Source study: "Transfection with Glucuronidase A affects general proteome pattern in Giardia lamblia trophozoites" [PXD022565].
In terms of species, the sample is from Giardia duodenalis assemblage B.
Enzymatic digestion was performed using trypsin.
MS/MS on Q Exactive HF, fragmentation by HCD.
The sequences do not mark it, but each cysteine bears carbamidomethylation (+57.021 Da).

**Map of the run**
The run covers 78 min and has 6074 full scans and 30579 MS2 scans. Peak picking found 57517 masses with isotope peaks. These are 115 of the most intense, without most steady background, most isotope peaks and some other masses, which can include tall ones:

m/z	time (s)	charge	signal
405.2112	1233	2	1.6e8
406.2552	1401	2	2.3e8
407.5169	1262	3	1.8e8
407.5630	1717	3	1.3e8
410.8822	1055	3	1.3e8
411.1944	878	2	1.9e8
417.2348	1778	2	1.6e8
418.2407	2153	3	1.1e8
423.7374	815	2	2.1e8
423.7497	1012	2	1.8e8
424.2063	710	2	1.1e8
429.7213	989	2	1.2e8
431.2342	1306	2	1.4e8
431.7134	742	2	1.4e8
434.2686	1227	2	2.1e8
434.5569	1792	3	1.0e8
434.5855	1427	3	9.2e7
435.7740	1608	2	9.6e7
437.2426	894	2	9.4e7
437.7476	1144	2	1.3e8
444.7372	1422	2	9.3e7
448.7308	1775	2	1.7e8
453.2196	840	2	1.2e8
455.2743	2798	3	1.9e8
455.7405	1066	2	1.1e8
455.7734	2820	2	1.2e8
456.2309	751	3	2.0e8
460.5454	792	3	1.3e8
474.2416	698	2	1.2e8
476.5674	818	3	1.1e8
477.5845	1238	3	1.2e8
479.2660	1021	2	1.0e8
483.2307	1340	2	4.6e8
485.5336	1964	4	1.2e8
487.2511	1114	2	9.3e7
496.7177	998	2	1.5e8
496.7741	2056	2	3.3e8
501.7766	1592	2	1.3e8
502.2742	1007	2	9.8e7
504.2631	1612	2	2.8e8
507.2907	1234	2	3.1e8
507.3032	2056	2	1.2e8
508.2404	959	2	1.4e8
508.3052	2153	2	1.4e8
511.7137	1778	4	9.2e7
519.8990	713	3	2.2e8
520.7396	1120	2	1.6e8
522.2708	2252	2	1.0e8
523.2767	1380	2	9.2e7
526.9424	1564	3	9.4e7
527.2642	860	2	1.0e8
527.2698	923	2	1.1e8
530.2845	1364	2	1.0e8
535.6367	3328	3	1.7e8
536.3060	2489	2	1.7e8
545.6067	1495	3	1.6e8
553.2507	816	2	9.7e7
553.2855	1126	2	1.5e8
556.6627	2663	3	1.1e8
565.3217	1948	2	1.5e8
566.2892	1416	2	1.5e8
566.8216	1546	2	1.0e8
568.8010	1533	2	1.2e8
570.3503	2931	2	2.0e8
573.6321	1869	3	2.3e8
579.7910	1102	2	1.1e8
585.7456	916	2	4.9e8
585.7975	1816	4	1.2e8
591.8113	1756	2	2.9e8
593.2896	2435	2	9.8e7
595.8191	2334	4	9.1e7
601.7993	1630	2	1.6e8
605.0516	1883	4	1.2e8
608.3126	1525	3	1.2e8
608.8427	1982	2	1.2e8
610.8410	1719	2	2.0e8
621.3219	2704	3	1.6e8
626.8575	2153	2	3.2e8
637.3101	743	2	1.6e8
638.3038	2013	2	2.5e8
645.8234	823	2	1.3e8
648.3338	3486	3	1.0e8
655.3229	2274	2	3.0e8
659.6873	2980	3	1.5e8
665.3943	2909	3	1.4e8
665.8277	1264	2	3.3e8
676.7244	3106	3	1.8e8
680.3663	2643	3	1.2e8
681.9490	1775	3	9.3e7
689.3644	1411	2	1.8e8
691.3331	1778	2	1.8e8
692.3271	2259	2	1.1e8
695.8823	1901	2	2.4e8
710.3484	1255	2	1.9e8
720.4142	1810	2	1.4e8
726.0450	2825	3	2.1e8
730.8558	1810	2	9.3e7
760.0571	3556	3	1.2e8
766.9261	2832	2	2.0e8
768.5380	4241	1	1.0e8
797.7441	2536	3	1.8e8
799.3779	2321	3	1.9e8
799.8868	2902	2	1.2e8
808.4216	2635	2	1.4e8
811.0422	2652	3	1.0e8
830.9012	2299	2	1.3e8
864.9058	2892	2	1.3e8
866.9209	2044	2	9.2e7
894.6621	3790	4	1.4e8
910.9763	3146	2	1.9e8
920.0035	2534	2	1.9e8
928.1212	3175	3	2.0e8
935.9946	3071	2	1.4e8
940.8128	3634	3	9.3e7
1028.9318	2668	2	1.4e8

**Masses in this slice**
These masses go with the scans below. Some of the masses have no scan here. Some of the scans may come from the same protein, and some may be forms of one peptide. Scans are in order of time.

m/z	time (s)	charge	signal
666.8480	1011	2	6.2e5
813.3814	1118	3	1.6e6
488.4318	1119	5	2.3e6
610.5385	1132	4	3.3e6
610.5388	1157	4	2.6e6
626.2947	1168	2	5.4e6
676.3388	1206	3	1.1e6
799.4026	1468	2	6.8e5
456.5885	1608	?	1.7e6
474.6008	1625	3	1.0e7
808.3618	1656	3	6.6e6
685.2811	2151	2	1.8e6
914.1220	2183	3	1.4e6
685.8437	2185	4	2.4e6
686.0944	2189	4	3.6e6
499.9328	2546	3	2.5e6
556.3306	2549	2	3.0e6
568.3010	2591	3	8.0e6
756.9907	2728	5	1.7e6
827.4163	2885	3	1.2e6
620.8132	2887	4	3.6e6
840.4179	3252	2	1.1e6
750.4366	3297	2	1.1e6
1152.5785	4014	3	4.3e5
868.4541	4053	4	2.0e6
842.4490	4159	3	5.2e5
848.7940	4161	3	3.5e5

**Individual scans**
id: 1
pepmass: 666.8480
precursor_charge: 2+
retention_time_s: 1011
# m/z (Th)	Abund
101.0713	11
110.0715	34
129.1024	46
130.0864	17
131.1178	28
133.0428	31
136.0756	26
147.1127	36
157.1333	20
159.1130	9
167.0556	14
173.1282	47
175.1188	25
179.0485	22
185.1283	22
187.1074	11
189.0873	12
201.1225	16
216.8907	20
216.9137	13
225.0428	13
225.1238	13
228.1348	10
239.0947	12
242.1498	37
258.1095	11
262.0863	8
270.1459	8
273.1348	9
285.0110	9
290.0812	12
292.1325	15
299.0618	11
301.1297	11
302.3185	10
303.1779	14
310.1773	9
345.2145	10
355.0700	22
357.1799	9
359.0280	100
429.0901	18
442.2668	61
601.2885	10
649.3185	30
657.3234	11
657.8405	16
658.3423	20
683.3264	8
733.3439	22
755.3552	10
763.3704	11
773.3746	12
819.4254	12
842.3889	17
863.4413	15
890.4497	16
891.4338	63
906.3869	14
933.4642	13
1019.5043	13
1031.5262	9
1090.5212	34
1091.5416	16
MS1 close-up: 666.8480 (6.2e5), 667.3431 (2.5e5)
Candidate: RLENSYQPPTK
How sure: fairly high, 90%
Peak labels:
  101.0713 immonium Q
  129.1024 y1-H2O+
  130.0864 y1-NH3+
  136.0756 immonium Y
  147.1127 y1+
  345.2145 y3+
  357.1799 int(LEN)
  442.2668 y4+
  657.8405 p-H2O++
  658.3423 p-NH3++
  763.3704 b6+
  863.4413 a7+
  891.4338 b7+

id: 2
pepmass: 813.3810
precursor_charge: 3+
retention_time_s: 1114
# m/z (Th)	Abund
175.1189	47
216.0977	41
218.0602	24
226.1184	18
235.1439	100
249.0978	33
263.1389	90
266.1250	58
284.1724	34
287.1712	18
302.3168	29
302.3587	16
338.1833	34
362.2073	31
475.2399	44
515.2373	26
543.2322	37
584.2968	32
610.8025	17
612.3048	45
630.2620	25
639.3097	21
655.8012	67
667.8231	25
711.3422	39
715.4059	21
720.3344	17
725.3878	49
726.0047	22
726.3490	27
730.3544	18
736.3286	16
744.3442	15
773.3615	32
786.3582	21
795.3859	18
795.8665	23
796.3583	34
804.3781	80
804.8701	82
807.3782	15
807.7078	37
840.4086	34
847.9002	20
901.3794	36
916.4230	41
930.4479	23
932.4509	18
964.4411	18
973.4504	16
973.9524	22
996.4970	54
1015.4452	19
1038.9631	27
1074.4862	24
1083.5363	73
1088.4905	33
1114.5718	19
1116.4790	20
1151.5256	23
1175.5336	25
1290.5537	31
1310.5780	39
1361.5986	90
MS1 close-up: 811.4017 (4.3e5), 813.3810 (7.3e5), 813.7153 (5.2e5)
Candidate: YVVMNHAEGDHASSLKDHYHK
How sure: fairly high, 90%
Peak labels:
  235.1439 a2+
  263.1389 b2+
  284.1724 y2+
  362.2073 b3+
  475.2399 b4-H2O+
  584.2968 y4+
  726.0047 y19+++
  726.3490 b6-H2O+
  744.3442 b6+
  807.3782 p-H2O+++
  807.7078 p-NH3+++
  847.9002 y15++
  916.4230 y16++
  964.4411 y17-H2O++
  973.4504 y17++
  973.9524 y17++ 13C
  1038.9631 y18++
  1088.4905 y19++
  1114.5718 y9+
  1116.4790 b10+

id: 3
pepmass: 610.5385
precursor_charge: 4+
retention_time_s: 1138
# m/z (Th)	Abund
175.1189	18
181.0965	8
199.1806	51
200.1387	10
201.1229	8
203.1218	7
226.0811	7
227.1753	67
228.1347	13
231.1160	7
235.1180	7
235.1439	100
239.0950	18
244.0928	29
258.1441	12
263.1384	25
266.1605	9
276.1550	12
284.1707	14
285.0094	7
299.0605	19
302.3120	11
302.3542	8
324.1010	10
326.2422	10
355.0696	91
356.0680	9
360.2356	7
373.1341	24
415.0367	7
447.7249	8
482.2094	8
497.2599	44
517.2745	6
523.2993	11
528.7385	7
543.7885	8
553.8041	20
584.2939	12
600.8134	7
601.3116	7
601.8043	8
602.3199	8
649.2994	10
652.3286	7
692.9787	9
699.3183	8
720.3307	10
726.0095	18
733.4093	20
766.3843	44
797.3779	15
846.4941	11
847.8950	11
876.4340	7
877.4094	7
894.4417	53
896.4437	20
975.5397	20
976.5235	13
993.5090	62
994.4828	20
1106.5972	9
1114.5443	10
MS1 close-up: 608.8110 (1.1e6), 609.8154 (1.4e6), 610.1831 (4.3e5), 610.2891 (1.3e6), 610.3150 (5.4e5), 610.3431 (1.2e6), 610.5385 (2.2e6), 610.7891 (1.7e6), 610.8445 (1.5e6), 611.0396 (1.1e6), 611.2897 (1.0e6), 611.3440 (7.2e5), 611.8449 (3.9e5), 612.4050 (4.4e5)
Candidate: YVVMNHAEGDHASSLKDHYHK selected as M+1
How sure: fairly high, 90%
Peak labels:
  235.1439 a2+
  263.1384 b2+
  266.1605 y2-H2O+
  284.1707 y2+
  584.2939 y4+
  649.2994 y17+++
  692.9787 y18+++
  699.3183 y5+
  797.3779 b7-H2O+
  847.8950 y15++

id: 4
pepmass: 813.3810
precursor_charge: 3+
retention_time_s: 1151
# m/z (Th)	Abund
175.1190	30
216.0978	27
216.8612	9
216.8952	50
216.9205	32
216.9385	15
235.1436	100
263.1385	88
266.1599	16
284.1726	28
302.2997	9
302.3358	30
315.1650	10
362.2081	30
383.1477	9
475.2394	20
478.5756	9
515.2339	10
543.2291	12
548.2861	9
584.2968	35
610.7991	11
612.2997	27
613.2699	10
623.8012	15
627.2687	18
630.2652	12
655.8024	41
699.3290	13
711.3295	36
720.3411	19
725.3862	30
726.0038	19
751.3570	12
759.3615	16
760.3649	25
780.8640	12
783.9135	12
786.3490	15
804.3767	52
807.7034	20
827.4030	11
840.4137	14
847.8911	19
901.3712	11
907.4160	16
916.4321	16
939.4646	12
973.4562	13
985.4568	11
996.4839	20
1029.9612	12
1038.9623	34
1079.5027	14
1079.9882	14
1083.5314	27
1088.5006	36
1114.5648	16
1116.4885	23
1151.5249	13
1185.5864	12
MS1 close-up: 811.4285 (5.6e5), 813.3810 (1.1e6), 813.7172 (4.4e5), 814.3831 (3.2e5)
Same precursor as scan 2. Recurring here: scan 2's y4+, y9+, y15++, y16++, y17++, y18++, y19++ and y19+++.
Candidate: YVVMNHAEGDHASSLKDHYHK
How sure: high, 99%
Peak labels:
  235.1436 a2+
  263.1385 b2+
  266.1599 y2-H2O+
  284.1726 y2+
  362.2081 b3+
  383.1477 int(MNH)
  475.2394 b4-H2O+
  584.2968 y4+
  627.2687 b11++
  699.3290 y5+
  726.0038 y19+++
  807.7034 p-NH3+++
  827.4030 y6+
  847.8911 y15++
  907.4160 y16-H2O++
  916.4321 y16++
  973.4562 y17++
  1029.9612 y18-H2O++
  1038.9623 y18++
  1079.5027 y19-H2O++
  1079.9882 y19-NH3++
  1088.5006 y19++
  1114.5648 y9+
  1116.4885 b10+
  1185.5864 y10+

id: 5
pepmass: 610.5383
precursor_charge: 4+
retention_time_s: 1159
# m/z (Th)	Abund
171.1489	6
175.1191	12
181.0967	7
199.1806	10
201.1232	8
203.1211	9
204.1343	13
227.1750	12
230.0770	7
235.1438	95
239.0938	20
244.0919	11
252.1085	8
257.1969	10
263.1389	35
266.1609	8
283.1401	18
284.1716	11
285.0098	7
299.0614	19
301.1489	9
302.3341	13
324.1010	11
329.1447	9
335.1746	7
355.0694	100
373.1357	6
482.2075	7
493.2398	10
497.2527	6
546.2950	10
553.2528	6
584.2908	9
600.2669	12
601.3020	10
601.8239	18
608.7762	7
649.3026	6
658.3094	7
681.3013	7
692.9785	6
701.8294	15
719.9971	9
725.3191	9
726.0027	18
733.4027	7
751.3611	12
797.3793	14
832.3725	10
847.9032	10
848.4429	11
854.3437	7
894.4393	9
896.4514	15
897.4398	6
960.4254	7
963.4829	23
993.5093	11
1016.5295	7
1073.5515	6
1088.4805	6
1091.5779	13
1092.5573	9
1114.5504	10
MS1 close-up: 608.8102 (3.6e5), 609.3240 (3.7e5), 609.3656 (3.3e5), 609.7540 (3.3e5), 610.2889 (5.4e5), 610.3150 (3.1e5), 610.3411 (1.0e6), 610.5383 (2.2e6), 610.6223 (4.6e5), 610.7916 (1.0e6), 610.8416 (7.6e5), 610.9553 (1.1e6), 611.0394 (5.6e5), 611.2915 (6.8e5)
Candidate: YVVMNHAEGDHASSLKDHYHK selected as M+1
How sure: medium, 75%
Peak labels:
  235.1438 a2+
  263.1389 b2+
  266.1609 y2-H2O+
  284.1716 y2+
  373.1357 int(AEGD)
  493.2398 b4+
  584.2908 y4+
  649.3026 y17+++
  681.3013 y5-H2O+
  692.9785 y18+++
  726.0027 y19+++
  797.3793 b7-H2O+
  847.9032 y15++
  1114.5504 y9+

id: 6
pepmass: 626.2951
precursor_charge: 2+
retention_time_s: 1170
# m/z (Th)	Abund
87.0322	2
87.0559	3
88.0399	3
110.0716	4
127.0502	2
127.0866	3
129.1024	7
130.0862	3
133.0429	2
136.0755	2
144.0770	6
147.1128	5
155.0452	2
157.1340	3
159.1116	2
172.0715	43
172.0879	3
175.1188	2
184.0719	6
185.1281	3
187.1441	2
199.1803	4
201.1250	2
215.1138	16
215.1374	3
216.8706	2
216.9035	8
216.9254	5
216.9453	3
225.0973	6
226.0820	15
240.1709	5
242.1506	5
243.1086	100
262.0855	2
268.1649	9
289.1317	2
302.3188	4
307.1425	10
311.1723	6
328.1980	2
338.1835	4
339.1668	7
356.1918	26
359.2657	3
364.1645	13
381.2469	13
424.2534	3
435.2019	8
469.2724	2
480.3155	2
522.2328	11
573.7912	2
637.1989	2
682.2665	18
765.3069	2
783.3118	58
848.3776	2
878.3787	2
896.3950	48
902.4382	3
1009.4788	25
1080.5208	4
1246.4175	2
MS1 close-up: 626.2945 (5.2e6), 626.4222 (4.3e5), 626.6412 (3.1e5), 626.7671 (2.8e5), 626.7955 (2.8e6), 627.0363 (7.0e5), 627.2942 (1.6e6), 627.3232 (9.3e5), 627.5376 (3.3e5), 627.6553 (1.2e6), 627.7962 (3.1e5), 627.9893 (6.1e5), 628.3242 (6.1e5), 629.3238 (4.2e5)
Candidate: NGALITCSAGCK
How sure: high, 99%
Peak labels:
  87.0559 a1+
  129.1024 y1-H2O+
  130.0862 y1-NH3+
  133.0429 immonium C(cam)
  144.0770 a2+
  147.1128 y1+
  155.0452 b2-NH3+
  157.1340 int(AL-CO)
  172.0715 b2+
  185.1281 int(AL)
  187.1441 int(IT-CO)
  215.1138 a3+
  215.1374 int(IT)
  225.0973 b3-H2O+
  226.0820 b3-NH3+
  242.1506 int(GAL)
  243.1086 b3+
  262.0855 int(TC)
  289.1317 y2-H2O+
  307.1425 y2+
  328.1980 a4+
  338.1835 b4-H2O+
  339.1668 b4-NH3+
  356.1918 b4+
  364.1645 y3+
  435.2019 y4+
  469.2724 b5+
  522.2328 y5+
  682.2665 y6+
  765.3069 y7-H2O+
  783.3118 y7+
  878.3787 y8-H2O+
  896.3950 y8+
  1009.4788 y9+
  1080.5208 y10+

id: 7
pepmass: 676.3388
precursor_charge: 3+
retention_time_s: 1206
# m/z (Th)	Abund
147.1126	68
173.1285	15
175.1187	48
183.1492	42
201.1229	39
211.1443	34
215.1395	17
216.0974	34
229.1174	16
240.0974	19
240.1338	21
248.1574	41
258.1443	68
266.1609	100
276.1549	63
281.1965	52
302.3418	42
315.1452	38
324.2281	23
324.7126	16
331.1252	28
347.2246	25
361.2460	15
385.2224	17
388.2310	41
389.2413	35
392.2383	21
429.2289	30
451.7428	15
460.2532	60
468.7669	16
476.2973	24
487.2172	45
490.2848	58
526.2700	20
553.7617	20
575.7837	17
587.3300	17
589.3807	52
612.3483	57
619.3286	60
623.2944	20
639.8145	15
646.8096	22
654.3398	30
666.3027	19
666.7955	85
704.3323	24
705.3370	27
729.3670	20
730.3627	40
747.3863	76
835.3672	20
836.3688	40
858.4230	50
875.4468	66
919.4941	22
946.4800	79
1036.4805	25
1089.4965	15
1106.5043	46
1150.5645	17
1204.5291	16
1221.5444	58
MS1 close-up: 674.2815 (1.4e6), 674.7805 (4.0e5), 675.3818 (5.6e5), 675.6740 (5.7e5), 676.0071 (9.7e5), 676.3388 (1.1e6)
Candidate: HKPILSQDCAQQETIEK selected as M+2
How sure: high, 99%
Peak labels:
  147.1126 y1+
  173.1285 int(LS-CO)
  183.1492 int(PI-CO)
  201.1229 int(LS)
  211.1443 int(PI)
  215.1395 int(TI)
  216.0974 int(SQ)
  258.1443 y2-H2O+
  266.1609 b2+
  276.1549 y2+
  324.2281 int(PIL)
  331.1252 int(SQD)
  389.2413 y3+
  451.7428 b8-NH3++
  460.2532 b8++
  476.2973 b4+
  487.2172 int(QQET)
  490.2848 y4+
  553.7617 y9++
  575.7837 b10++
  589.3807 b5+
  619.3286 y5+
  639.8145 b11++
  654.3398 int(PILSQD)
  666.3027 y11-H2O++
  666.7955 y11-NH3++
  730.3627 y6-NH3+
  747.3863 y6+
  858.4230 y7-NH3+
  875.4468 y7+
  919.4941 b8+
  946.4800 y8+
  1089.4965 y9-NH3+
  1106.5043 y9+
  1150.5645 b10+
  1221.5444 y10+

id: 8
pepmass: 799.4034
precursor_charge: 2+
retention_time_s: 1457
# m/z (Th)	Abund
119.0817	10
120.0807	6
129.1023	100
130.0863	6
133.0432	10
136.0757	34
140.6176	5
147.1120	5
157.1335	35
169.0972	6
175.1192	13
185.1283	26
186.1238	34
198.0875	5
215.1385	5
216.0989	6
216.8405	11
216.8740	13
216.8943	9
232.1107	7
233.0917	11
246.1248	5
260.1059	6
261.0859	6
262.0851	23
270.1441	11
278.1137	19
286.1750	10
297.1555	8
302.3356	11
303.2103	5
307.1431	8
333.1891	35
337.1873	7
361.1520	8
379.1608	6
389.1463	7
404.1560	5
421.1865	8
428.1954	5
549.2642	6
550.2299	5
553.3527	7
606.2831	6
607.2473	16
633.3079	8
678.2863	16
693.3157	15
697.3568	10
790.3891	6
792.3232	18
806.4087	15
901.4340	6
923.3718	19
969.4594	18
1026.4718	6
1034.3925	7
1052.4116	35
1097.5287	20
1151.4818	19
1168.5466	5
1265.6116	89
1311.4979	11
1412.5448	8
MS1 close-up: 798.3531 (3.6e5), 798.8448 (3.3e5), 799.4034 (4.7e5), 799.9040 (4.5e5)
Candidate: FGKPAQYISGTDGTR
How sure: high, 99%
Peak labels:
  120.0807 immonium F
  136.0757 immonium Y
  175.1192 y1+
  297.1555 int(PAQ)
  333.1891 b3+
  549.2642 y5+
  606.2831 y6+
  633.3079 b12++
  693.3157 y7+
  697.3568 y13++
  790.3891 p-H2O++
  806.4087 y8+
  969.4594 y9+
  1097.5287 y10+
  1168.5466 y11+
  1265.6116 b12+
Apparently also in the isolation window: AITCVEMNAGENCK (2+, m/z 798.84): y1+ 147.1120, b2+ 185.1283, b3+ 286.1750, y2+ 307.1431, y3+ 421.1865, y4+ 550.2299, y5+ 607.2473, y6+ 678.2863, y8+ 923.3718, y9+ 1052.4116, y10+ 1151.4818

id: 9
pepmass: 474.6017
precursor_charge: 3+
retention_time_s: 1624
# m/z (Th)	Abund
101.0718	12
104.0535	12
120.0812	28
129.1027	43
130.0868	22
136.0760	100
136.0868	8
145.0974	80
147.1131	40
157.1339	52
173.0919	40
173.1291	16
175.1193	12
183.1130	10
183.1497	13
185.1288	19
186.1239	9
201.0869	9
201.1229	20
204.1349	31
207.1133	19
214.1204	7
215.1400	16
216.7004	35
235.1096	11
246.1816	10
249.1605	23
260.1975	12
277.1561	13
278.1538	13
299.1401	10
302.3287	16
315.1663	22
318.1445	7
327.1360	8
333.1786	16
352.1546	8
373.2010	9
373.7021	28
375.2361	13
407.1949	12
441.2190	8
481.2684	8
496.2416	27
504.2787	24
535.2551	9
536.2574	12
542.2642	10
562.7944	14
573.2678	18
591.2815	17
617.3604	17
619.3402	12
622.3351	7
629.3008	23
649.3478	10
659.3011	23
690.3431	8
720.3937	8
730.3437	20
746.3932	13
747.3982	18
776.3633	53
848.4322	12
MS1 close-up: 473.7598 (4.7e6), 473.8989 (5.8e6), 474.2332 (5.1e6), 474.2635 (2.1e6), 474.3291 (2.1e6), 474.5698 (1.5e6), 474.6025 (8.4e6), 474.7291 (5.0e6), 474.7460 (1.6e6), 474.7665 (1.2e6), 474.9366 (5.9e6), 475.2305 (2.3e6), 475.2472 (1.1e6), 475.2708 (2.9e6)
Candidate: ALLYLNHDHVVK
How sure: high, 99%
Peak labels:
  129.1027 y1-H2O+
  130.0868 y1-NH3+
  136.0760 immonium Y
  147.1131 y1+
  157.1339 a2+
  173.1291 y3++
  185.1288 b2+
  246.1816 y2+
  481.2684 y8++
  504.2787 int(LYLN)
  562.7944 y9++
  619.3402 y10++
  848.4322 y7+
Apparently also in the isolation window: DKYPSVAYYEGK (3+, m/z 473.90): y2+ 204.1349, y3+ 333.1786, b3+ 407.1949, y4+ 496.2416, b5+ 591.2815, y5+ 659.3011, b6+ 690.3431, y6+ 730.3437

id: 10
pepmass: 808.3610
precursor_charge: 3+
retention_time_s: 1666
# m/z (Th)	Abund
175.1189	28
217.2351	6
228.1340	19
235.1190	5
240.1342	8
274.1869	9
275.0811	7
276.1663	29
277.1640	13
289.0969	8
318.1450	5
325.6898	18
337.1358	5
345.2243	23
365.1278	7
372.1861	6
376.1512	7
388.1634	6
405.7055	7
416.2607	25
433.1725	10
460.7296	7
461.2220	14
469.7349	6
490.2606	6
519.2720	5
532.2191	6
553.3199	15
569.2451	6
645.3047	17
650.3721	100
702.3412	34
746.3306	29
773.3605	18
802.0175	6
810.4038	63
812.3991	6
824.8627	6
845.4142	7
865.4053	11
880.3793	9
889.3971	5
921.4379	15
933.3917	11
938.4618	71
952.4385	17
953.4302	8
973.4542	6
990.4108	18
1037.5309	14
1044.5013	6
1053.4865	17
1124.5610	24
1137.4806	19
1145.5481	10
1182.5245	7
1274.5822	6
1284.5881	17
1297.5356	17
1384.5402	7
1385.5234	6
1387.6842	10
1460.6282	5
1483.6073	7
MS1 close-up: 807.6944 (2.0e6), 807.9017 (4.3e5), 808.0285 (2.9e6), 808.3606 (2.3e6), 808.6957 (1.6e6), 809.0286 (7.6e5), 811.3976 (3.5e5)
Candidate: none found
Seems to contain ions of: VQLETAQVPEDTER (2+, m/z 807.90): y1+ 175.1189, b2+ 228.1340, y6+ 746.3306, y8+ 973.4542, y9+ 1044.5013, y10+ 1145.5481, y11+ 1274.5822

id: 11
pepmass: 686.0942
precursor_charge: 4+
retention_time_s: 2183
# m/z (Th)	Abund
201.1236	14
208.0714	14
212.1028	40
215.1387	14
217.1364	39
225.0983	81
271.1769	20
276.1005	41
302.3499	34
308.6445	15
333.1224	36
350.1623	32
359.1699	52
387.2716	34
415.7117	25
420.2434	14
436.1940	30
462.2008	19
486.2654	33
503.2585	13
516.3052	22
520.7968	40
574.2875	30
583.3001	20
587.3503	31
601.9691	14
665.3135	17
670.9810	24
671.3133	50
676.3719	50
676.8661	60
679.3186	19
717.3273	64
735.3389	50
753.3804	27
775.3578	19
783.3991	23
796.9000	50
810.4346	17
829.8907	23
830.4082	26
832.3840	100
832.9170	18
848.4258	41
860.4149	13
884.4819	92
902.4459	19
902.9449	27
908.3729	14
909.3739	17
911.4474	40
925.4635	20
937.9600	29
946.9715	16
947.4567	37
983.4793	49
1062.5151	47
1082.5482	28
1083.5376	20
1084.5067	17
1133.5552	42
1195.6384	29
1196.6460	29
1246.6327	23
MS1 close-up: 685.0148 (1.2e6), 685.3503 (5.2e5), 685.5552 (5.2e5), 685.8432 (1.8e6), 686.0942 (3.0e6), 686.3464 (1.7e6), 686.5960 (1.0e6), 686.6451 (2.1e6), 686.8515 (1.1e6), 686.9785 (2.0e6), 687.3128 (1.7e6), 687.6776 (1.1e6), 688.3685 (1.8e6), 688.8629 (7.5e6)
Candidate: SHPNPTTLAGTASSTALAHDNLYSSVK selected as M+1
How sure: high, 99%
Peak labels:
  212.1028 int(PN)
  215.1387 int(TL)
  225.0983 b2+
  308.6445 b6-H2O++
  359.1699 b7-H2O++
  415.7117 b8-H2O++
  420.2434 y4+
  436.1940 b4+
  583.3001 y5+
  717.3273 b7-H2O+
  735.3389 b7+
  753.3804 y14++
  796.9000 y15++
  810.4346 y7+
  830.4082 b8-H2O+
  832.3840 b25+++
  848.4258 b8+
  902.4459 b9-NH3+
  902.9449 y18-NH3++
  911.4474 y18++
  925.4635 y8+
  937.9600 y19-H2O++
  946.9715 y19++
  1062.5151 y9+
  1133.5552 y10+
  1246.6327 y11+

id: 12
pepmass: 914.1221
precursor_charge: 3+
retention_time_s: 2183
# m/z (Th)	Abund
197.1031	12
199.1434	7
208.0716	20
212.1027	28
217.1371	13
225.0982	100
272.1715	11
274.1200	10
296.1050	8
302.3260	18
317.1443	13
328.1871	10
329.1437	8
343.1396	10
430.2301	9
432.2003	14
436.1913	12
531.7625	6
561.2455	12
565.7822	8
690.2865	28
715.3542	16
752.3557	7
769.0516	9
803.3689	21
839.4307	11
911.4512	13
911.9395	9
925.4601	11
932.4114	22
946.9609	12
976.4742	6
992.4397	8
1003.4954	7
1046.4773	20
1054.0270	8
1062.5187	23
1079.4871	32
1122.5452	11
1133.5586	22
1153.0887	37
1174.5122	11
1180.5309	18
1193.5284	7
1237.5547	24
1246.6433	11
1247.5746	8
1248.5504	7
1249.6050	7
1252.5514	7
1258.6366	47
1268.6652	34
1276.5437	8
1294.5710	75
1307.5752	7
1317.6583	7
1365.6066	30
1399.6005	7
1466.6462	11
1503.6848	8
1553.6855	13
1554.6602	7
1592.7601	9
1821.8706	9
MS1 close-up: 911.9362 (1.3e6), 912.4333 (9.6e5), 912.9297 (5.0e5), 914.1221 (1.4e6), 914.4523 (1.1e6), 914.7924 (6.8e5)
Candidate: SHPNPTTLAGTASSTALAHDNLYSSVK
How sure: high, 99%
Peak labels:
  197.1031 a2+
  225.0982 b2+
  317.1443 int(GTAS)
  436.1913 b4+
  531.7625 y9++
  565.7822 b12-H2O++
  911.4512 y18++
  925.4601 y8+
  946.9609 y19++
  976.4742 b10+
  1003.4954 y20++
  1054.0270 y21++
  1062.5187 y9+
  1133.5586 y10+
  1153.0887 y23++
  1246.6433 y11+
  1249.6050 y25-H2O++
  1258.6366 y25++
  1317.6583 y12+
  1592.7601 y15+
  1821.8706 y18+

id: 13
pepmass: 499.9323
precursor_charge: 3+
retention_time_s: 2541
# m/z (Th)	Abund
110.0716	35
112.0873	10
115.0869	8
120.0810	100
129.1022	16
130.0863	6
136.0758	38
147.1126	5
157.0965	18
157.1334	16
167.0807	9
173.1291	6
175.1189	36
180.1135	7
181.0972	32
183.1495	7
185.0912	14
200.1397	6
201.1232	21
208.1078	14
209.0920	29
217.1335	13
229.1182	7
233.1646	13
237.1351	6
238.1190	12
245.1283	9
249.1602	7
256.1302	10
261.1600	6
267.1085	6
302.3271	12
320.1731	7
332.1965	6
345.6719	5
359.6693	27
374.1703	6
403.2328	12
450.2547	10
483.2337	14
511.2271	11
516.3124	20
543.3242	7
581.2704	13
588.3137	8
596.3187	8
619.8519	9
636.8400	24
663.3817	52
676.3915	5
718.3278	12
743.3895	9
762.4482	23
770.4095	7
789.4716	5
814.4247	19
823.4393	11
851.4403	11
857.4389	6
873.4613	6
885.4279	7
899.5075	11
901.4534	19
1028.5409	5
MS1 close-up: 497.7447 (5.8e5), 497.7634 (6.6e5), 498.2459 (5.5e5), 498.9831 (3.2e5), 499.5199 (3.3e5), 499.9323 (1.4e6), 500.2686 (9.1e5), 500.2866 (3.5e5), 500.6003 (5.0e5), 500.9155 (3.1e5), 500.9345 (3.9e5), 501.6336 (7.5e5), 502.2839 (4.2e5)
Candidate: QPPFEHVFLIDR
How sure: high, 99%
Peak labels:
  110.0716 immonium H
  112.0873 immonium R-NH3
  120.0810 immonium F
  175.1189 y1+
  201.1232 int(ID-CO)
  208.1078 b2-H2O+
  209.0920 b2-NH3+
  217.1335 int(PF-CO)
  229.1182 int(ID)
  233.1646 int(FL-CO)
  237.1351 int(HV)
  245.1283 int(PF)
  261.1600 int(FL)
  267.1085 int(EH)
  332.1965 y5++
  359.6693 b6-H2O++
  374.1703 int(PFE)
  403.2328 y3+
  450.2547 y7++
  483.2337 b8-NH3++
  511.2271 int(PFEH)
  516.3124 y4+
  581.2704 b5-H2O+
  588.3137 y9++
  596.3187 b10-NH3++
  636.8400 y10++
  663.3817 y5+
  718.3278 b6-H2O+
  762.4482 y6+
  899.5075 y7+
  1028.5409 y8+

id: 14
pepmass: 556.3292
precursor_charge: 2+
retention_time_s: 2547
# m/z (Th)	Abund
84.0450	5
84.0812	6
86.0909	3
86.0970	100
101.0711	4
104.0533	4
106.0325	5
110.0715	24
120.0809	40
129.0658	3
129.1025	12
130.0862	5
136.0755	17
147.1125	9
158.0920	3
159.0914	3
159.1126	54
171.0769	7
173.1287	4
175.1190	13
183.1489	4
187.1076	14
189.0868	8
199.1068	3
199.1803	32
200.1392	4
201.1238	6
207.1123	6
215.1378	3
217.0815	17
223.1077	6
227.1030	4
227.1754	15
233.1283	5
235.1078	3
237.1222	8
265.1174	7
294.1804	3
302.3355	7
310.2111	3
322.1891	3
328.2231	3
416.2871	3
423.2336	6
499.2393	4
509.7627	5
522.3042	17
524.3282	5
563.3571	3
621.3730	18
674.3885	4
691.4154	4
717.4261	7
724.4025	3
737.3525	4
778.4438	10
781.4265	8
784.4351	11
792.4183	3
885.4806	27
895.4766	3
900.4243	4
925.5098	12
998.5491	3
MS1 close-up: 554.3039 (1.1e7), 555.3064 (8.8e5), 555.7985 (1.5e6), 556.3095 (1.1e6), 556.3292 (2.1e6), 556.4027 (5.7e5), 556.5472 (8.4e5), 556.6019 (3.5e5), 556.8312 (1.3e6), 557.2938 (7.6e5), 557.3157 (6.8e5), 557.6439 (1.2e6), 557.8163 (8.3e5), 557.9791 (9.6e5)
Candidate: LLTYVVTFR
How sure: high, 99%
Peak labels:
  86.0970 immonium L/I
  120.0809 immonium F
  136.0755 immonium Y
  158.0920 y1-NH3+
  173.1287 int(VT-CO)
  175.1190 y1+
  199.1803 a2+
  201.1238 int(VT)
  215.1378 int(LT)
  227.1754 b2+
  237.1222 int(TY-CO)
  265.1174 int(TY)
  310.2111 b3-H2O+
  322.1891 y2+
  328.2231 b3+
  423.2336 y3+
  522.3042 y4+
  621.3730 y5+
  784.4351 y6+
  885.4806 y7+
Apparently also in the isolation window: SVFSQFGVIK (2+, m/z 556.31): y1+ 147.1125, b2+ 187.1076, y4+ 416.2871, y5+ 563.3571, y6+ 691.4154, y7+ 778.4438, y8+ 925.5098

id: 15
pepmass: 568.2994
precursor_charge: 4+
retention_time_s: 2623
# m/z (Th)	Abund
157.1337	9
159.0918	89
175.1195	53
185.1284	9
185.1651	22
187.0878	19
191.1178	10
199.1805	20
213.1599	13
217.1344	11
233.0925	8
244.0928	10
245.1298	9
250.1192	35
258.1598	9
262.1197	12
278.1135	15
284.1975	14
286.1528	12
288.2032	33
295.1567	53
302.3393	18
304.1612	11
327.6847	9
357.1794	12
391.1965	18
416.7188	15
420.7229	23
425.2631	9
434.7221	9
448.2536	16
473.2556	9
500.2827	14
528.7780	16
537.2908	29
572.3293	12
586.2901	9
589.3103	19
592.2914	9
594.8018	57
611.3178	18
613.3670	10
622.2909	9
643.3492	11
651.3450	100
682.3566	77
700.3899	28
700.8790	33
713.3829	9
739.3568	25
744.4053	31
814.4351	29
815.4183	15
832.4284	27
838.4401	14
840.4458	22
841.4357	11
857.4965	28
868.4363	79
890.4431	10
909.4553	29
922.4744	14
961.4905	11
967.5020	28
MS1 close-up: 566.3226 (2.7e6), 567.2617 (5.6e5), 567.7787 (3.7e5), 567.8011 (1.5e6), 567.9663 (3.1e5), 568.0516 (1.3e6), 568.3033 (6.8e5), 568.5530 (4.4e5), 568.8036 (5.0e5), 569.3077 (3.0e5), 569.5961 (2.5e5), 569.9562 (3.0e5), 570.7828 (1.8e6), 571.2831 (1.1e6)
Candidate: none found

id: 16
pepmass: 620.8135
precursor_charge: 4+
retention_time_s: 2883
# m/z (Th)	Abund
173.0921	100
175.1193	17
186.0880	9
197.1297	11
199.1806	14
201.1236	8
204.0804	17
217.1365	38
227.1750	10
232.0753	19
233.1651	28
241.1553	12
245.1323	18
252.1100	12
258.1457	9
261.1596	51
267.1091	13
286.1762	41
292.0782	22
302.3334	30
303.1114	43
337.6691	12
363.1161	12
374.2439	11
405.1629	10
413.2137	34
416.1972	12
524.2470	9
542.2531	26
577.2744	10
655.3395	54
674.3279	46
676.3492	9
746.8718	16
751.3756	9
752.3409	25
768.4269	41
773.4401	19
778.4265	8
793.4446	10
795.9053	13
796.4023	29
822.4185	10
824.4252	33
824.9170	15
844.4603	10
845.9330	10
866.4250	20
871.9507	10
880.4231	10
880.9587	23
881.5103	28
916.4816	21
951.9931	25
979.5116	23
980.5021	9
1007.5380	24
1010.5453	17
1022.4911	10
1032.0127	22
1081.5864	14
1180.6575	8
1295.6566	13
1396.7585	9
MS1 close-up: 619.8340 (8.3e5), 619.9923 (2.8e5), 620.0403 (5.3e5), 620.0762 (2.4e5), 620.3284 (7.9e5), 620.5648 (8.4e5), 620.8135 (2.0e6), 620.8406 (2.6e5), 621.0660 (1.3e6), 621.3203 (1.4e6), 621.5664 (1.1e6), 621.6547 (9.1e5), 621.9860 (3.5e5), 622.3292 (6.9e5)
Candidate: TALMCAAIGGHTDVAELLLEHEK selected as M+1
How sure: high, 99%
Peak labels:
  173.0921 b2+
  199.1806 int(LL-CO)
  204.0804 int(CA-CO)
  217.1365 int(LM-CO)
  227.1750 int(LL)
  232.0753 int(CA)
  245.1323 int(LM)
  252.1100 int(GGH)
  258.1457 y2-H2O+
  267.1091 int(EH)
  286.1762 b3+
  292.0782 int(MC)
  303.1114 int(CAA)
  363.1161 int(MCA)
  405.1629 int(LMC)
  413.2137 y3+
  416.1972 int(CAAI)
  524.2470 y4-H2O+
  542.2531 y4+
  655.3395 y5+
  768.4269 y6+
  795.9053 y14++
  796.4023 y14++ 13C
  824.4252 y15++
  871.9507 y16-H2O++
  880.9587 y16++
  881.5103 y7+
  916.4816 y17++
  951.9931 y18++
  1010.5453 y8+
  1032.0127 y19++
  1081.5864 y9+
  1180.6575 y10+

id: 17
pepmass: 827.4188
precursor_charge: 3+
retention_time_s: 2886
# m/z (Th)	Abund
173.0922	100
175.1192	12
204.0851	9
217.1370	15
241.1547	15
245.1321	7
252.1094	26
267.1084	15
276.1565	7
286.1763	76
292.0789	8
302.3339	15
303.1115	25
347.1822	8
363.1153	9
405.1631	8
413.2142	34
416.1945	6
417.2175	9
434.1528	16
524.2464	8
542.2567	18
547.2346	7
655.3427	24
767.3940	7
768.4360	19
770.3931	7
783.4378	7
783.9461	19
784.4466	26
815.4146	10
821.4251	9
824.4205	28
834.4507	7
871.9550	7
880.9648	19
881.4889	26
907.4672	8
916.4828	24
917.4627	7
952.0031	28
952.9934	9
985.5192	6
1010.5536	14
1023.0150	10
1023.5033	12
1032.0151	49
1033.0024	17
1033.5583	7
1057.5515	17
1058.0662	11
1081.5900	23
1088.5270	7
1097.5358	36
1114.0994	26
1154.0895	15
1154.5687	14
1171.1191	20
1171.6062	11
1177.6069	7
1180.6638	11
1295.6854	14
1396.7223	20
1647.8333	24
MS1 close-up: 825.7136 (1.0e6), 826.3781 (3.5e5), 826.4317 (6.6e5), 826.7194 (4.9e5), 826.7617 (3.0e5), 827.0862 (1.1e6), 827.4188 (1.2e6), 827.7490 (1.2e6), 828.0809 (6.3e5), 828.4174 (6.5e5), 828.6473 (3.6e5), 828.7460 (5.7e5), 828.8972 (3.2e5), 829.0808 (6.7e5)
Candidate: TALMCAAIGGHTDVAELLLEHEK selected as M+1
How sure: high, 99%
Peak labels:
  173.0922 b2+
  217.1370 int(LM-CO)
  245.1321 int(LM)
  252.1094 int(GGH)
  267.1084 int(EH)
  276.1565 y2+
  286.1763 b3+
  292.0789 int(MC)
  303.1115 int(CAA)
  363.1153 int(MCA)
  405.1631 int(LMC)
  413.2142 y3+
  416.1945 int(CAAI)
  417.2175 b4+
  434.1528 int(MCAA)
  524.2464 y4-H2O+
  542.2567 y4+
  655.3427 y5+
  767.3940 y13++
  815.4146 y15-H2O++
  824.4205 y15++
  871.9550 y16-H2O++
  880.9648 y16++
  916.4828 y17++
  952.0031 y18++
  1010.5536 y8+
  1023.0150 y19-H2O++
  1023.5033 y19-NH3++
  1032.0151 y19++
  1081.5900 y9+
  1088.5270 y20-H2O++
  1097.5358 y20++
  1180.6638 y10+
  1295.6854 y11+
  1396.7223 y12+
  1647.8333 y15+

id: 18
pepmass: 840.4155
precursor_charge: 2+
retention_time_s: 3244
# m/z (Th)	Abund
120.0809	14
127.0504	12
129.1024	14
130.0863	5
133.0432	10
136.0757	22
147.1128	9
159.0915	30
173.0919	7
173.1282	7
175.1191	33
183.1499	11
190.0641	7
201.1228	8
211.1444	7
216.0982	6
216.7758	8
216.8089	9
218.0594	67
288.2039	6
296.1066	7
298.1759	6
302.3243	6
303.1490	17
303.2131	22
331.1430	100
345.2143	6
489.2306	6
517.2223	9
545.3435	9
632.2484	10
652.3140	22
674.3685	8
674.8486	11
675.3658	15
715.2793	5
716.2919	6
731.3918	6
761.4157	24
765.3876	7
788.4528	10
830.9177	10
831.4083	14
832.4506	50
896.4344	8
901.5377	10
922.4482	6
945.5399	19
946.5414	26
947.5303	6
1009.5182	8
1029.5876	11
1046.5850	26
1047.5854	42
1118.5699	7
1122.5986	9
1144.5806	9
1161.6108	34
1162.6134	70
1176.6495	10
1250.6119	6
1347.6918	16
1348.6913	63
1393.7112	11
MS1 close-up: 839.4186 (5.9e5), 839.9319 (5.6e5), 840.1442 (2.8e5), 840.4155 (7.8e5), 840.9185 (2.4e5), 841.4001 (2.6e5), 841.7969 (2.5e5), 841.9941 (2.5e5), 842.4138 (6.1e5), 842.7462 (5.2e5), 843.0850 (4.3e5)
Candidate: ASQGCFQLLNCLLR
How sure: fairly high, 90%
Source protein: Uncharacterized protein (QR46_1926, A0A132NVE3)
Peak labels:
  120.0809 immonium F
  133.0432 immonium C(cam)
  175.1191 y1+
  288.2039 y2+
  675.3658 y5+
  788.4528 y6+
  831.4083 p-H2O++
  901.5377 y7+
  1029.5876 y8+
  1176.6495 y9+
  1393.7112 y11+
Apparently also in the isolation window: CGLWDTIASELEKR (2+, m/z 839.42): b2+ 218.0594, y2+ 303.2131, b3+ 331.1430, b4+ 517.2223, y4+ 545.3435, b5+ 632.2484, y6+ 761.4157, y7+ 832.4506, y8+ 945.5399, y9+ 1046.5850, y10+ 1161.6108, y11+ 1347.6918

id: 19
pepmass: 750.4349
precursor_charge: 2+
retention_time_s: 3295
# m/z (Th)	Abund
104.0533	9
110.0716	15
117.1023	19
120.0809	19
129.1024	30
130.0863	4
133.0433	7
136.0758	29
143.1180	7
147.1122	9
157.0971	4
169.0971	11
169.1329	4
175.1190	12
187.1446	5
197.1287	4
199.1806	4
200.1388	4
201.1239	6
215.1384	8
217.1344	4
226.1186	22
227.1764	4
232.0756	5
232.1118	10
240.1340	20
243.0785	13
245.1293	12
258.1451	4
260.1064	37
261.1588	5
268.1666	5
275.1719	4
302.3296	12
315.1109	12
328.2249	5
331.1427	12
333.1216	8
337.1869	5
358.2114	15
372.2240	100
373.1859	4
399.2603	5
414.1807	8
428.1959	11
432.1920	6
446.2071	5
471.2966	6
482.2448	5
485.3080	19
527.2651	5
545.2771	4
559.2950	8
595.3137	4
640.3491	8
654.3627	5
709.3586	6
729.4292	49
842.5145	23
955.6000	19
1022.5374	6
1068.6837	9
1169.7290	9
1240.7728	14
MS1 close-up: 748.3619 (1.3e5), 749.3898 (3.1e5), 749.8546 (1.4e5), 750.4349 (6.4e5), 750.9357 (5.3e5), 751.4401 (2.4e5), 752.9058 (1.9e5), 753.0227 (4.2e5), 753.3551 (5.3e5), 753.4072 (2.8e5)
Candidate: VCATLLLPFIPQK
How sure: high, 99%
Peak labels:
  120.0809 immonium F
  129.1024 y1-H2O+
  130.0863 y1-NH3+
  133.0433 immonium C(cam)
  147.1122 y1+
  187.1446 int(TL-CO)
  197.1287 int(TL-H2O)
  199.1806 int(LL-CO)
  215.1384 int(TL)
  217.1344 int(PF-CO)
  226.1186 int(PQ)
  227.1764 int(LL)
  232.0756 int(CA)
  232.1118 a2+
  245.1293 int(PF)
  258.1451 y2-NH3+
  260.1064 b2+
  261.1588 int(FI)
  275.1719 y2+
  315.1109 int(CAT-H2O)
  328.2249 int(TLL)
  331.1427 b3+
  333.1216 int(CAT)
  358.2114 int(LPF)
  372.2240 y3+
  399.2603 int(ATLL)
  414.1807 b4-H2O+
  432.1920 b4+
  446.2071 int(CATL)
  471.2966 int(LLPF)
  485.3080 y4+
  527.2651 b5-H2O+
  545.2771 b5+
  640.3491 b6-H2O+
  729.4292 y6+
  842.5145 y7+
  955.6000 y8+
  1068.6837 y9+
  1169.7290 y10+
  1240.7728 y11+

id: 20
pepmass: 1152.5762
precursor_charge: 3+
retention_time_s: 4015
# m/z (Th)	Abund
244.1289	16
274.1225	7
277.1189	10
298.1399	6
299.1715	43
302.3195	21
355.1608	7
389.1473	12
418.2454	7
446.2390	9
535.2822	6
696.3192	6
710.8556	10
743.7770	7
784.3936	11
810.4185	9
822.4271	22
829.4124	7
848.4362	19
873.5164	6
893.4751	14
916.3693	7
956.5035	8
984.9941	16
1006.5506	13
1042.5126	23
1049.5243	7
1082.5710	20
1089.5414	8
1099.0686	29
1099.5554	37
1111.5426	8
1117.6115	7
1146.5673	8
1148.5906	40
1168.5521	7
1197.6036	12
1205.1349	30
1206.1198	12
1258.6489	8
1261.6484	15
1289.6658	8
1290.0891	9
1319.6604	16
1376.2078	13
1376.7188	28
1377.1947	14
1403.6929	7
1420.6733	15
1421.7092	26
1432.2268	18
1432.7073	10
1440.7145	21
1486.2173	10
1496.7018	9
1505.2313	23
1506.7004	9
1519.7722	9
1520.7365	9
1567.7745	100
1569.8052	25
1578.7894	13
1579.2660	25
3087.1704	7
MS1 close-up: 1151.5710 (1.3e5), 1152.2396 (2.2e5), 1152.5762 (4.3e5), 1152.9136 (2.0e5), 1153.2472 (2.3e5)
Candidate: LGQFEENDLLVIDCLKPCLDFLSSLTATSR selected as M+1
How sure: high, 99%
Source protein: Uncharacterized protein (QR46_1926, A0A132NVE3)
Peak labels:
  274.1225 int(CL)
  277.1189 int(FE)
  299.1715 b3+
  389.1473 int(IDC)
  418.2454 a4+
  446.2390 b4+
  535.2822 y5+
  784.3936 y14++
  822.4271 y8+
  848.4362 y15++
  916.3693 b8-NH3+
  984.9941 y17++
  1042.5126 y18++
  1082.5710 y10+
  1099.0686 y19++
  1146.5673 p-NH3+++
  1148.5906 y20++
  1197.6036 y11+
  1205.1349 y21++
  1258.6489 b11+
  1261.6484 y22++
  1376.2078 y24++
  1376.7188 y24++ 13C
  1432.2268 y25-NH3++
  1440.7145 y25++
  1505.2313 y26++
  1567.7745 y14+
  1569.8052 y27-H2O++
  1578.7894 y27++

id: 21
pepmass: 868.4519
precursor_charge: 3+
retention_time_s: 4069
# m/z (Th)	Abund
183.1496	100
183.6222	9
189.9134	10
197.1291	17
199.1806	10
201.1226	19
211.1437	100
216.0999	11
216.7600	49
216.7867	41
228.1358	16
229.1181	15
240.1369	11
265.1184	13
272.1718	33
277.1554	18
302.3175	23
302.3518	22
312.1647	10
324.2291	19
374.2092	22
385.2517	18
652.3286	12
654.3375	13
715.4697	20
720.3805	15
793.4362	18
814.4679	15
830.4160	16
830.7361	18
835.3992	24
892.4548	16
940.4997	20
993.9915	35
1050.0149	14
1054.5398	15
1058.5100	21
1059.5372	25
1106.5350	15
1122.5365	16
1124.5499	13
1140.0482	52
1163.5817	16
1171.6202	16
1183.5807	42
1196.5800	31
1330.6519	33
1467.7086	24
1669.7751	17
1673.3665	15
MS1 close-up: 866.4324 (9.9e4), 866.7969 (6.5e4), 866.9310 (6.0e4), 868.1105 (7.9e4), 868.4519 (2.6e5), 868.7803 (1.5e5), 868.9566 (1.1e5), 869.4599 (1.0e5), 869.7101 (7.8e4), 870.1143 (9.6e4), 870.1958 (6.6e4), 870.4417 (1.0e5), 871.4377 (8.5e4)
Candidate: LPLYEGFLTTHFENFFNFLPR selected as M+1
How sure: fairly high, 90%
Source protein: Uncharacterized protein (QR46_1926, A0A132NVE3)
Peak labels:
  183.1496 a2+
  211.1437 b2+
  272.1718 y2+
  277.1554 int(LY)
  324.2291 b3+
  385.2517 y3+
  793.4362 y6+
  830.4160 y20+++
  835.3992 y13++
  940.4997 y7+
  993.9915 y16++
  1050.0149 y17-NH3++
  1054.5398 y8+
  1058.5100 y17++
  1140.0482 y18++
  1183.5807 y9+
  1196.5800 y19++
  1330.6519 y10+
  1467.7086 y11+
  1669.7751 y13+

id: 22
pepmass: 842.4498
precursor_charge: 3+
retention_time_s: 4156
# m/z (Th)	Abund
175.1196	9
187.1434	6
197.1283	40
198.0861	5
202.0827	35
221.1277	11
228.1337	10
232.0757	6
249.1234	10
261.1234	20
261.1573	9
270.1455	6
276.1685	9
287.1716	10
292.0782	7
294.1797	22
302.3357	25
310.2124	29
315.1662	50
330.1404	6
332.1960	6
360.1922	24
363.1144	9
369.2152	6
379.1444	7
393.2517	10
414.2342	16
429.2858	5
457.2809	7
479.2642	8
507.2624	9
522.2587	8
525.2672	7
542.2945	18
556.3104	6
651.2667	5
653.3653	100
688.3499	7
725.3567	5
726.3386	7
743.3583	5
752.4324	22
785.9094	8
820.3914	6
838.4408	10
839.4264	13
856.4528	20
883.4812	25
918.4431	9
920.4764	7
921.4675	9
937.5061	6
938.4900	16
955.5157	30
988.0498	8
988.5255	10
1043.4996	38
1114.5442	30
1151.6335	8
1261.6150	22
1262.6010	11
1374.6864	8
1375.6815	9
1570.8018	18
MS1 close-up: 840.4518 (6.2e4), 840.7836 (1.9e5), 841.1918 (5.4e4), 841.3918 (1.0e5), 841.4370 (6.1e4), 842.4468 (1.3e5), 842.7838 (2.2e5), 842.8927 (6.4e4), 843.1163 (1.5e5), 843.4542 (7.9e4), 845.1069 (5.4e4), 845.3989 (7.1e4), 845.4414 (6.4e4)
Candidate: SNLVQSNLVPVLFACMVPYVFK
How sure: high, 99%
Peak labels:
  197.1283 y3++
  202.0827 b2+
  228.1337 int(NL)
  232.0757 int(AC)
  261.1234 int(PY)
  261.1573 int(LF)
  270.1455 y4-NH3++
  276.1685 y2-H2O+
  287.1716 a3+
  292.0782 int(CM)
  294.1797 y2+
  310.2124 int(LVP)
  315.1662 b3+
  330.1404 int(QSN)
  332.1960 int(LFA)
  360.1922 int(VPY)
  363.1144 int(ACM)
  379.1444 int(FAC)
  393.2517 y3+
  414.2342 b4+
  457.2809 int(PVLF)
  507.2624 int(PYVF)
  522.2587 y8++
  525.2672 b5-NH3+
  542.2945 b5+
  556.3104 y4+
  653.3653 y5+
  688.3499 int(PVLFAC)
  725.3567 b7-H2O+
  726.3386 b7-NH3+
  743.3583 b7+
  752.4324 y6+
  785.9094 y13++
  838.4408 b8-H2O+
  839.4264 b8-NH3+
  856.4528 b8+
  883.4812 y7+
  937.5061 b9-H2O+
  938.4900 b9-NH3+
  955.5157 b9+
  1043.4996 y8+
  1114.5442 y9+
  1151.6335 b11+
  1261.6150 y10+
  1374.6864 y11+
  1375.6815 y11+ 13C
  1570.8018 y13+

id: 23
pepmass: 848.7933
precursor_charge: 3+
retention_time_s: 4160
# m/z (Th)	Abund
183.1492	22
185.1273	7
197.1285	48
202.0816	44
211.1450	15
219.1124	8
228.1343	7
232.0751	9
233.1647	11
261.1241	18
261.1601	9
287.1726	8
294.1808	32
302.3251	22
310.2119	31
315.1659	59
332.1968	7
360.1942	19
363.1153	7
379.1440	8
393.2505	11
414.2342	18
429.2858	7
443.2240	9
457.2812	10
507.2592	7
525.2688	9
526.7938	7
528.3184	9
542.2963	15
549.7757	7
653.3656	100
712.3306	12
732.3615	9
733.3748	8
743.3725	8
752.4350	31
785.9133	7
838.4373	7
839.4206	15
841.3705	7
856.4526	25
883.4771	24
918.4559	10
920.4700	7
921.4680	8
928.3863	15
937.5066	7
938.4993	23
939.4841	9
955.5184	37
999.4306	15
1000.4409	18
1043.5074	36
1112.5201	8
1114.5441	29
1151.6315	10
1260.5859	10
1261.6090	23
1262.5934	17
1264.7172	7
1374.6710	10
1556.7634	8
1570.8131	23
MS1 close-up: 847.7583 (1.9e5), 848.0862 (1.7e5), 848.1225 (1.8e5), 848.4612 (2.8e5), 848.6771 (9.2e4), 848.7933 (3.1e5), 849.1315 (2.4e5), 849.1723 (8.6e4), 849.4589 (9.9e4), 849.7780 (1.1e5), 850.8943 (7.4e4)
Candidate: SNLVQSNLVP[+15.9949]VLFACMVPYVFK selected as M+3
How sure: fairly high, 90%
Peak labels:
  197.1285 y3++
  202.0816 b2+
  219.1124 int(FA)
  228.1343 int(NL)
  232.0751 int(AC)
  233.1647 int(LF-CO)
  261.1241 int(PY)
  261.1601 int(LF)
  287.1726 a3+
  294.1808 y2+
  315.1659 b3+
  332.1968 int(LFA)
  360.1942 int(VPY)
  363.1153 int(ACM)
  379.1440 int(FAC)
  393.2505 y3+
  414.2342 b4+
  443.2240 int(QSNL)
  507.2592 int(PYVF)
  525.2688 b5-NH3+
  542.2963 b5+
  653.3656 y5+
  743.3725 b7+
  752.4350 y6+
  838.4373 b8-H2O+
  839.4206 b8-NH3+
  856.4526 b8+
  883.4771 y7+
  937.5066 b9-H2O+
  938.4993 b9-NH3+
  955.5184 b9+
  1043.5074 y8+
  1114.5441 y9+
  1261.6090 y10+

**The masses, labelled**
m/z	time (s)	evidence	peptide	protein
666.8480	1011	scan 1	RLENSYQPPTK	-
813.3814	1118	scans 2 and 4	YVVMNHAEGDHASSLKDHYHK	-
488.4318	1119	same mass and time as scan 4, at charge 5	YVVMNHAEGDHASSLKDHYHK	-
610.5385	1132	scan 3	YVVMNHAEGDHASSLKDHYHK selected as M+1	-
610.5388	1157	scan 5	YVVMNHAEGDHASSLKDHYHK selected as M+1 (uncertain)	-
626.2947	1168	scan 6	NGALITCSAGCK	-
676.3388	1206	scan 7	HKPILSQDCAQQETIEK selected as M+2	-
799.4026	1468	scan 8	FGKPAQYISGTDGTR	-
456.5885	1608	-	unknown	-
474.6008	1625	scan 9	ALLYLNHDHVVK	-
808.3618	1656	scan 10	unknown	-
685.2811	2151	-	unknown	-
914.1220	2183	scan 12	SHPNPTTLAGTASSTALAHDNLYSSVK	-
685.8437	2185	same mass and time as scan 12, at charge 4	SHPNPTTLAGTASSTALAHDNLYSSVK	-
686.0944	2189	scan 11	SHPNPTTLAGTASSTALAHDNLYSSVK selected as M+1	-
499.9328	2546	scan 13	QPPFEHVFLIDR	-
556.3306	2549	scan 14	LLTYVVTFR	-
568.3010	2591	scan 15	unknown	-
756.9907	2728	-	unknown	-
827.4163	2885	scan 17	TALMCAAIGGHTDVAELLLEHEK selected as M+1	-
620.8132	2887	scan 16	TALMCAAIGGHTDVAELLLEHEK selected as M+1	-
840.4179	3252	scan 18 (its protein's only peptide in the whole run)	ASQGCFQLLNCLLR	Uncharacterized protein (A0A132NVE3) (rests on one peptide)
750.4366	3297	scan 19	VCATLLLPFIPQK	-
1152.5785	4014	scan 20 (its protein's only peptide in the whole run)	LGQFEENDLLVIDCLKPCLDFLSSLTATSR selected as M+1	Uncharacterized protein (A0A132NVE3) (rests on one peptide)
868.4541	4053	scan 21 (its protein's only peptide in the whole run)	LPLYEGFLTTHFENFFNFLPR selected as M+1	Uncharacterized protein (A0A132NVE3) (rests on one peptide)
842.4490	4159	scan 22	SNLVQSNLVPVLFACMVPYVFK	-
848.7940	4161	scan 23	SNLVQSNLVP[+15.9949]VLFACMVPYVFK selected as M+3	-

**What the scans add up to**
- Scans 18, 20 and 21: 3 peptides of Uncharacterized protein (QR46_1926, A0A132NVE3). These scans cover residues 386-415, 692-705 and 1023-1043 of its 1105 residues.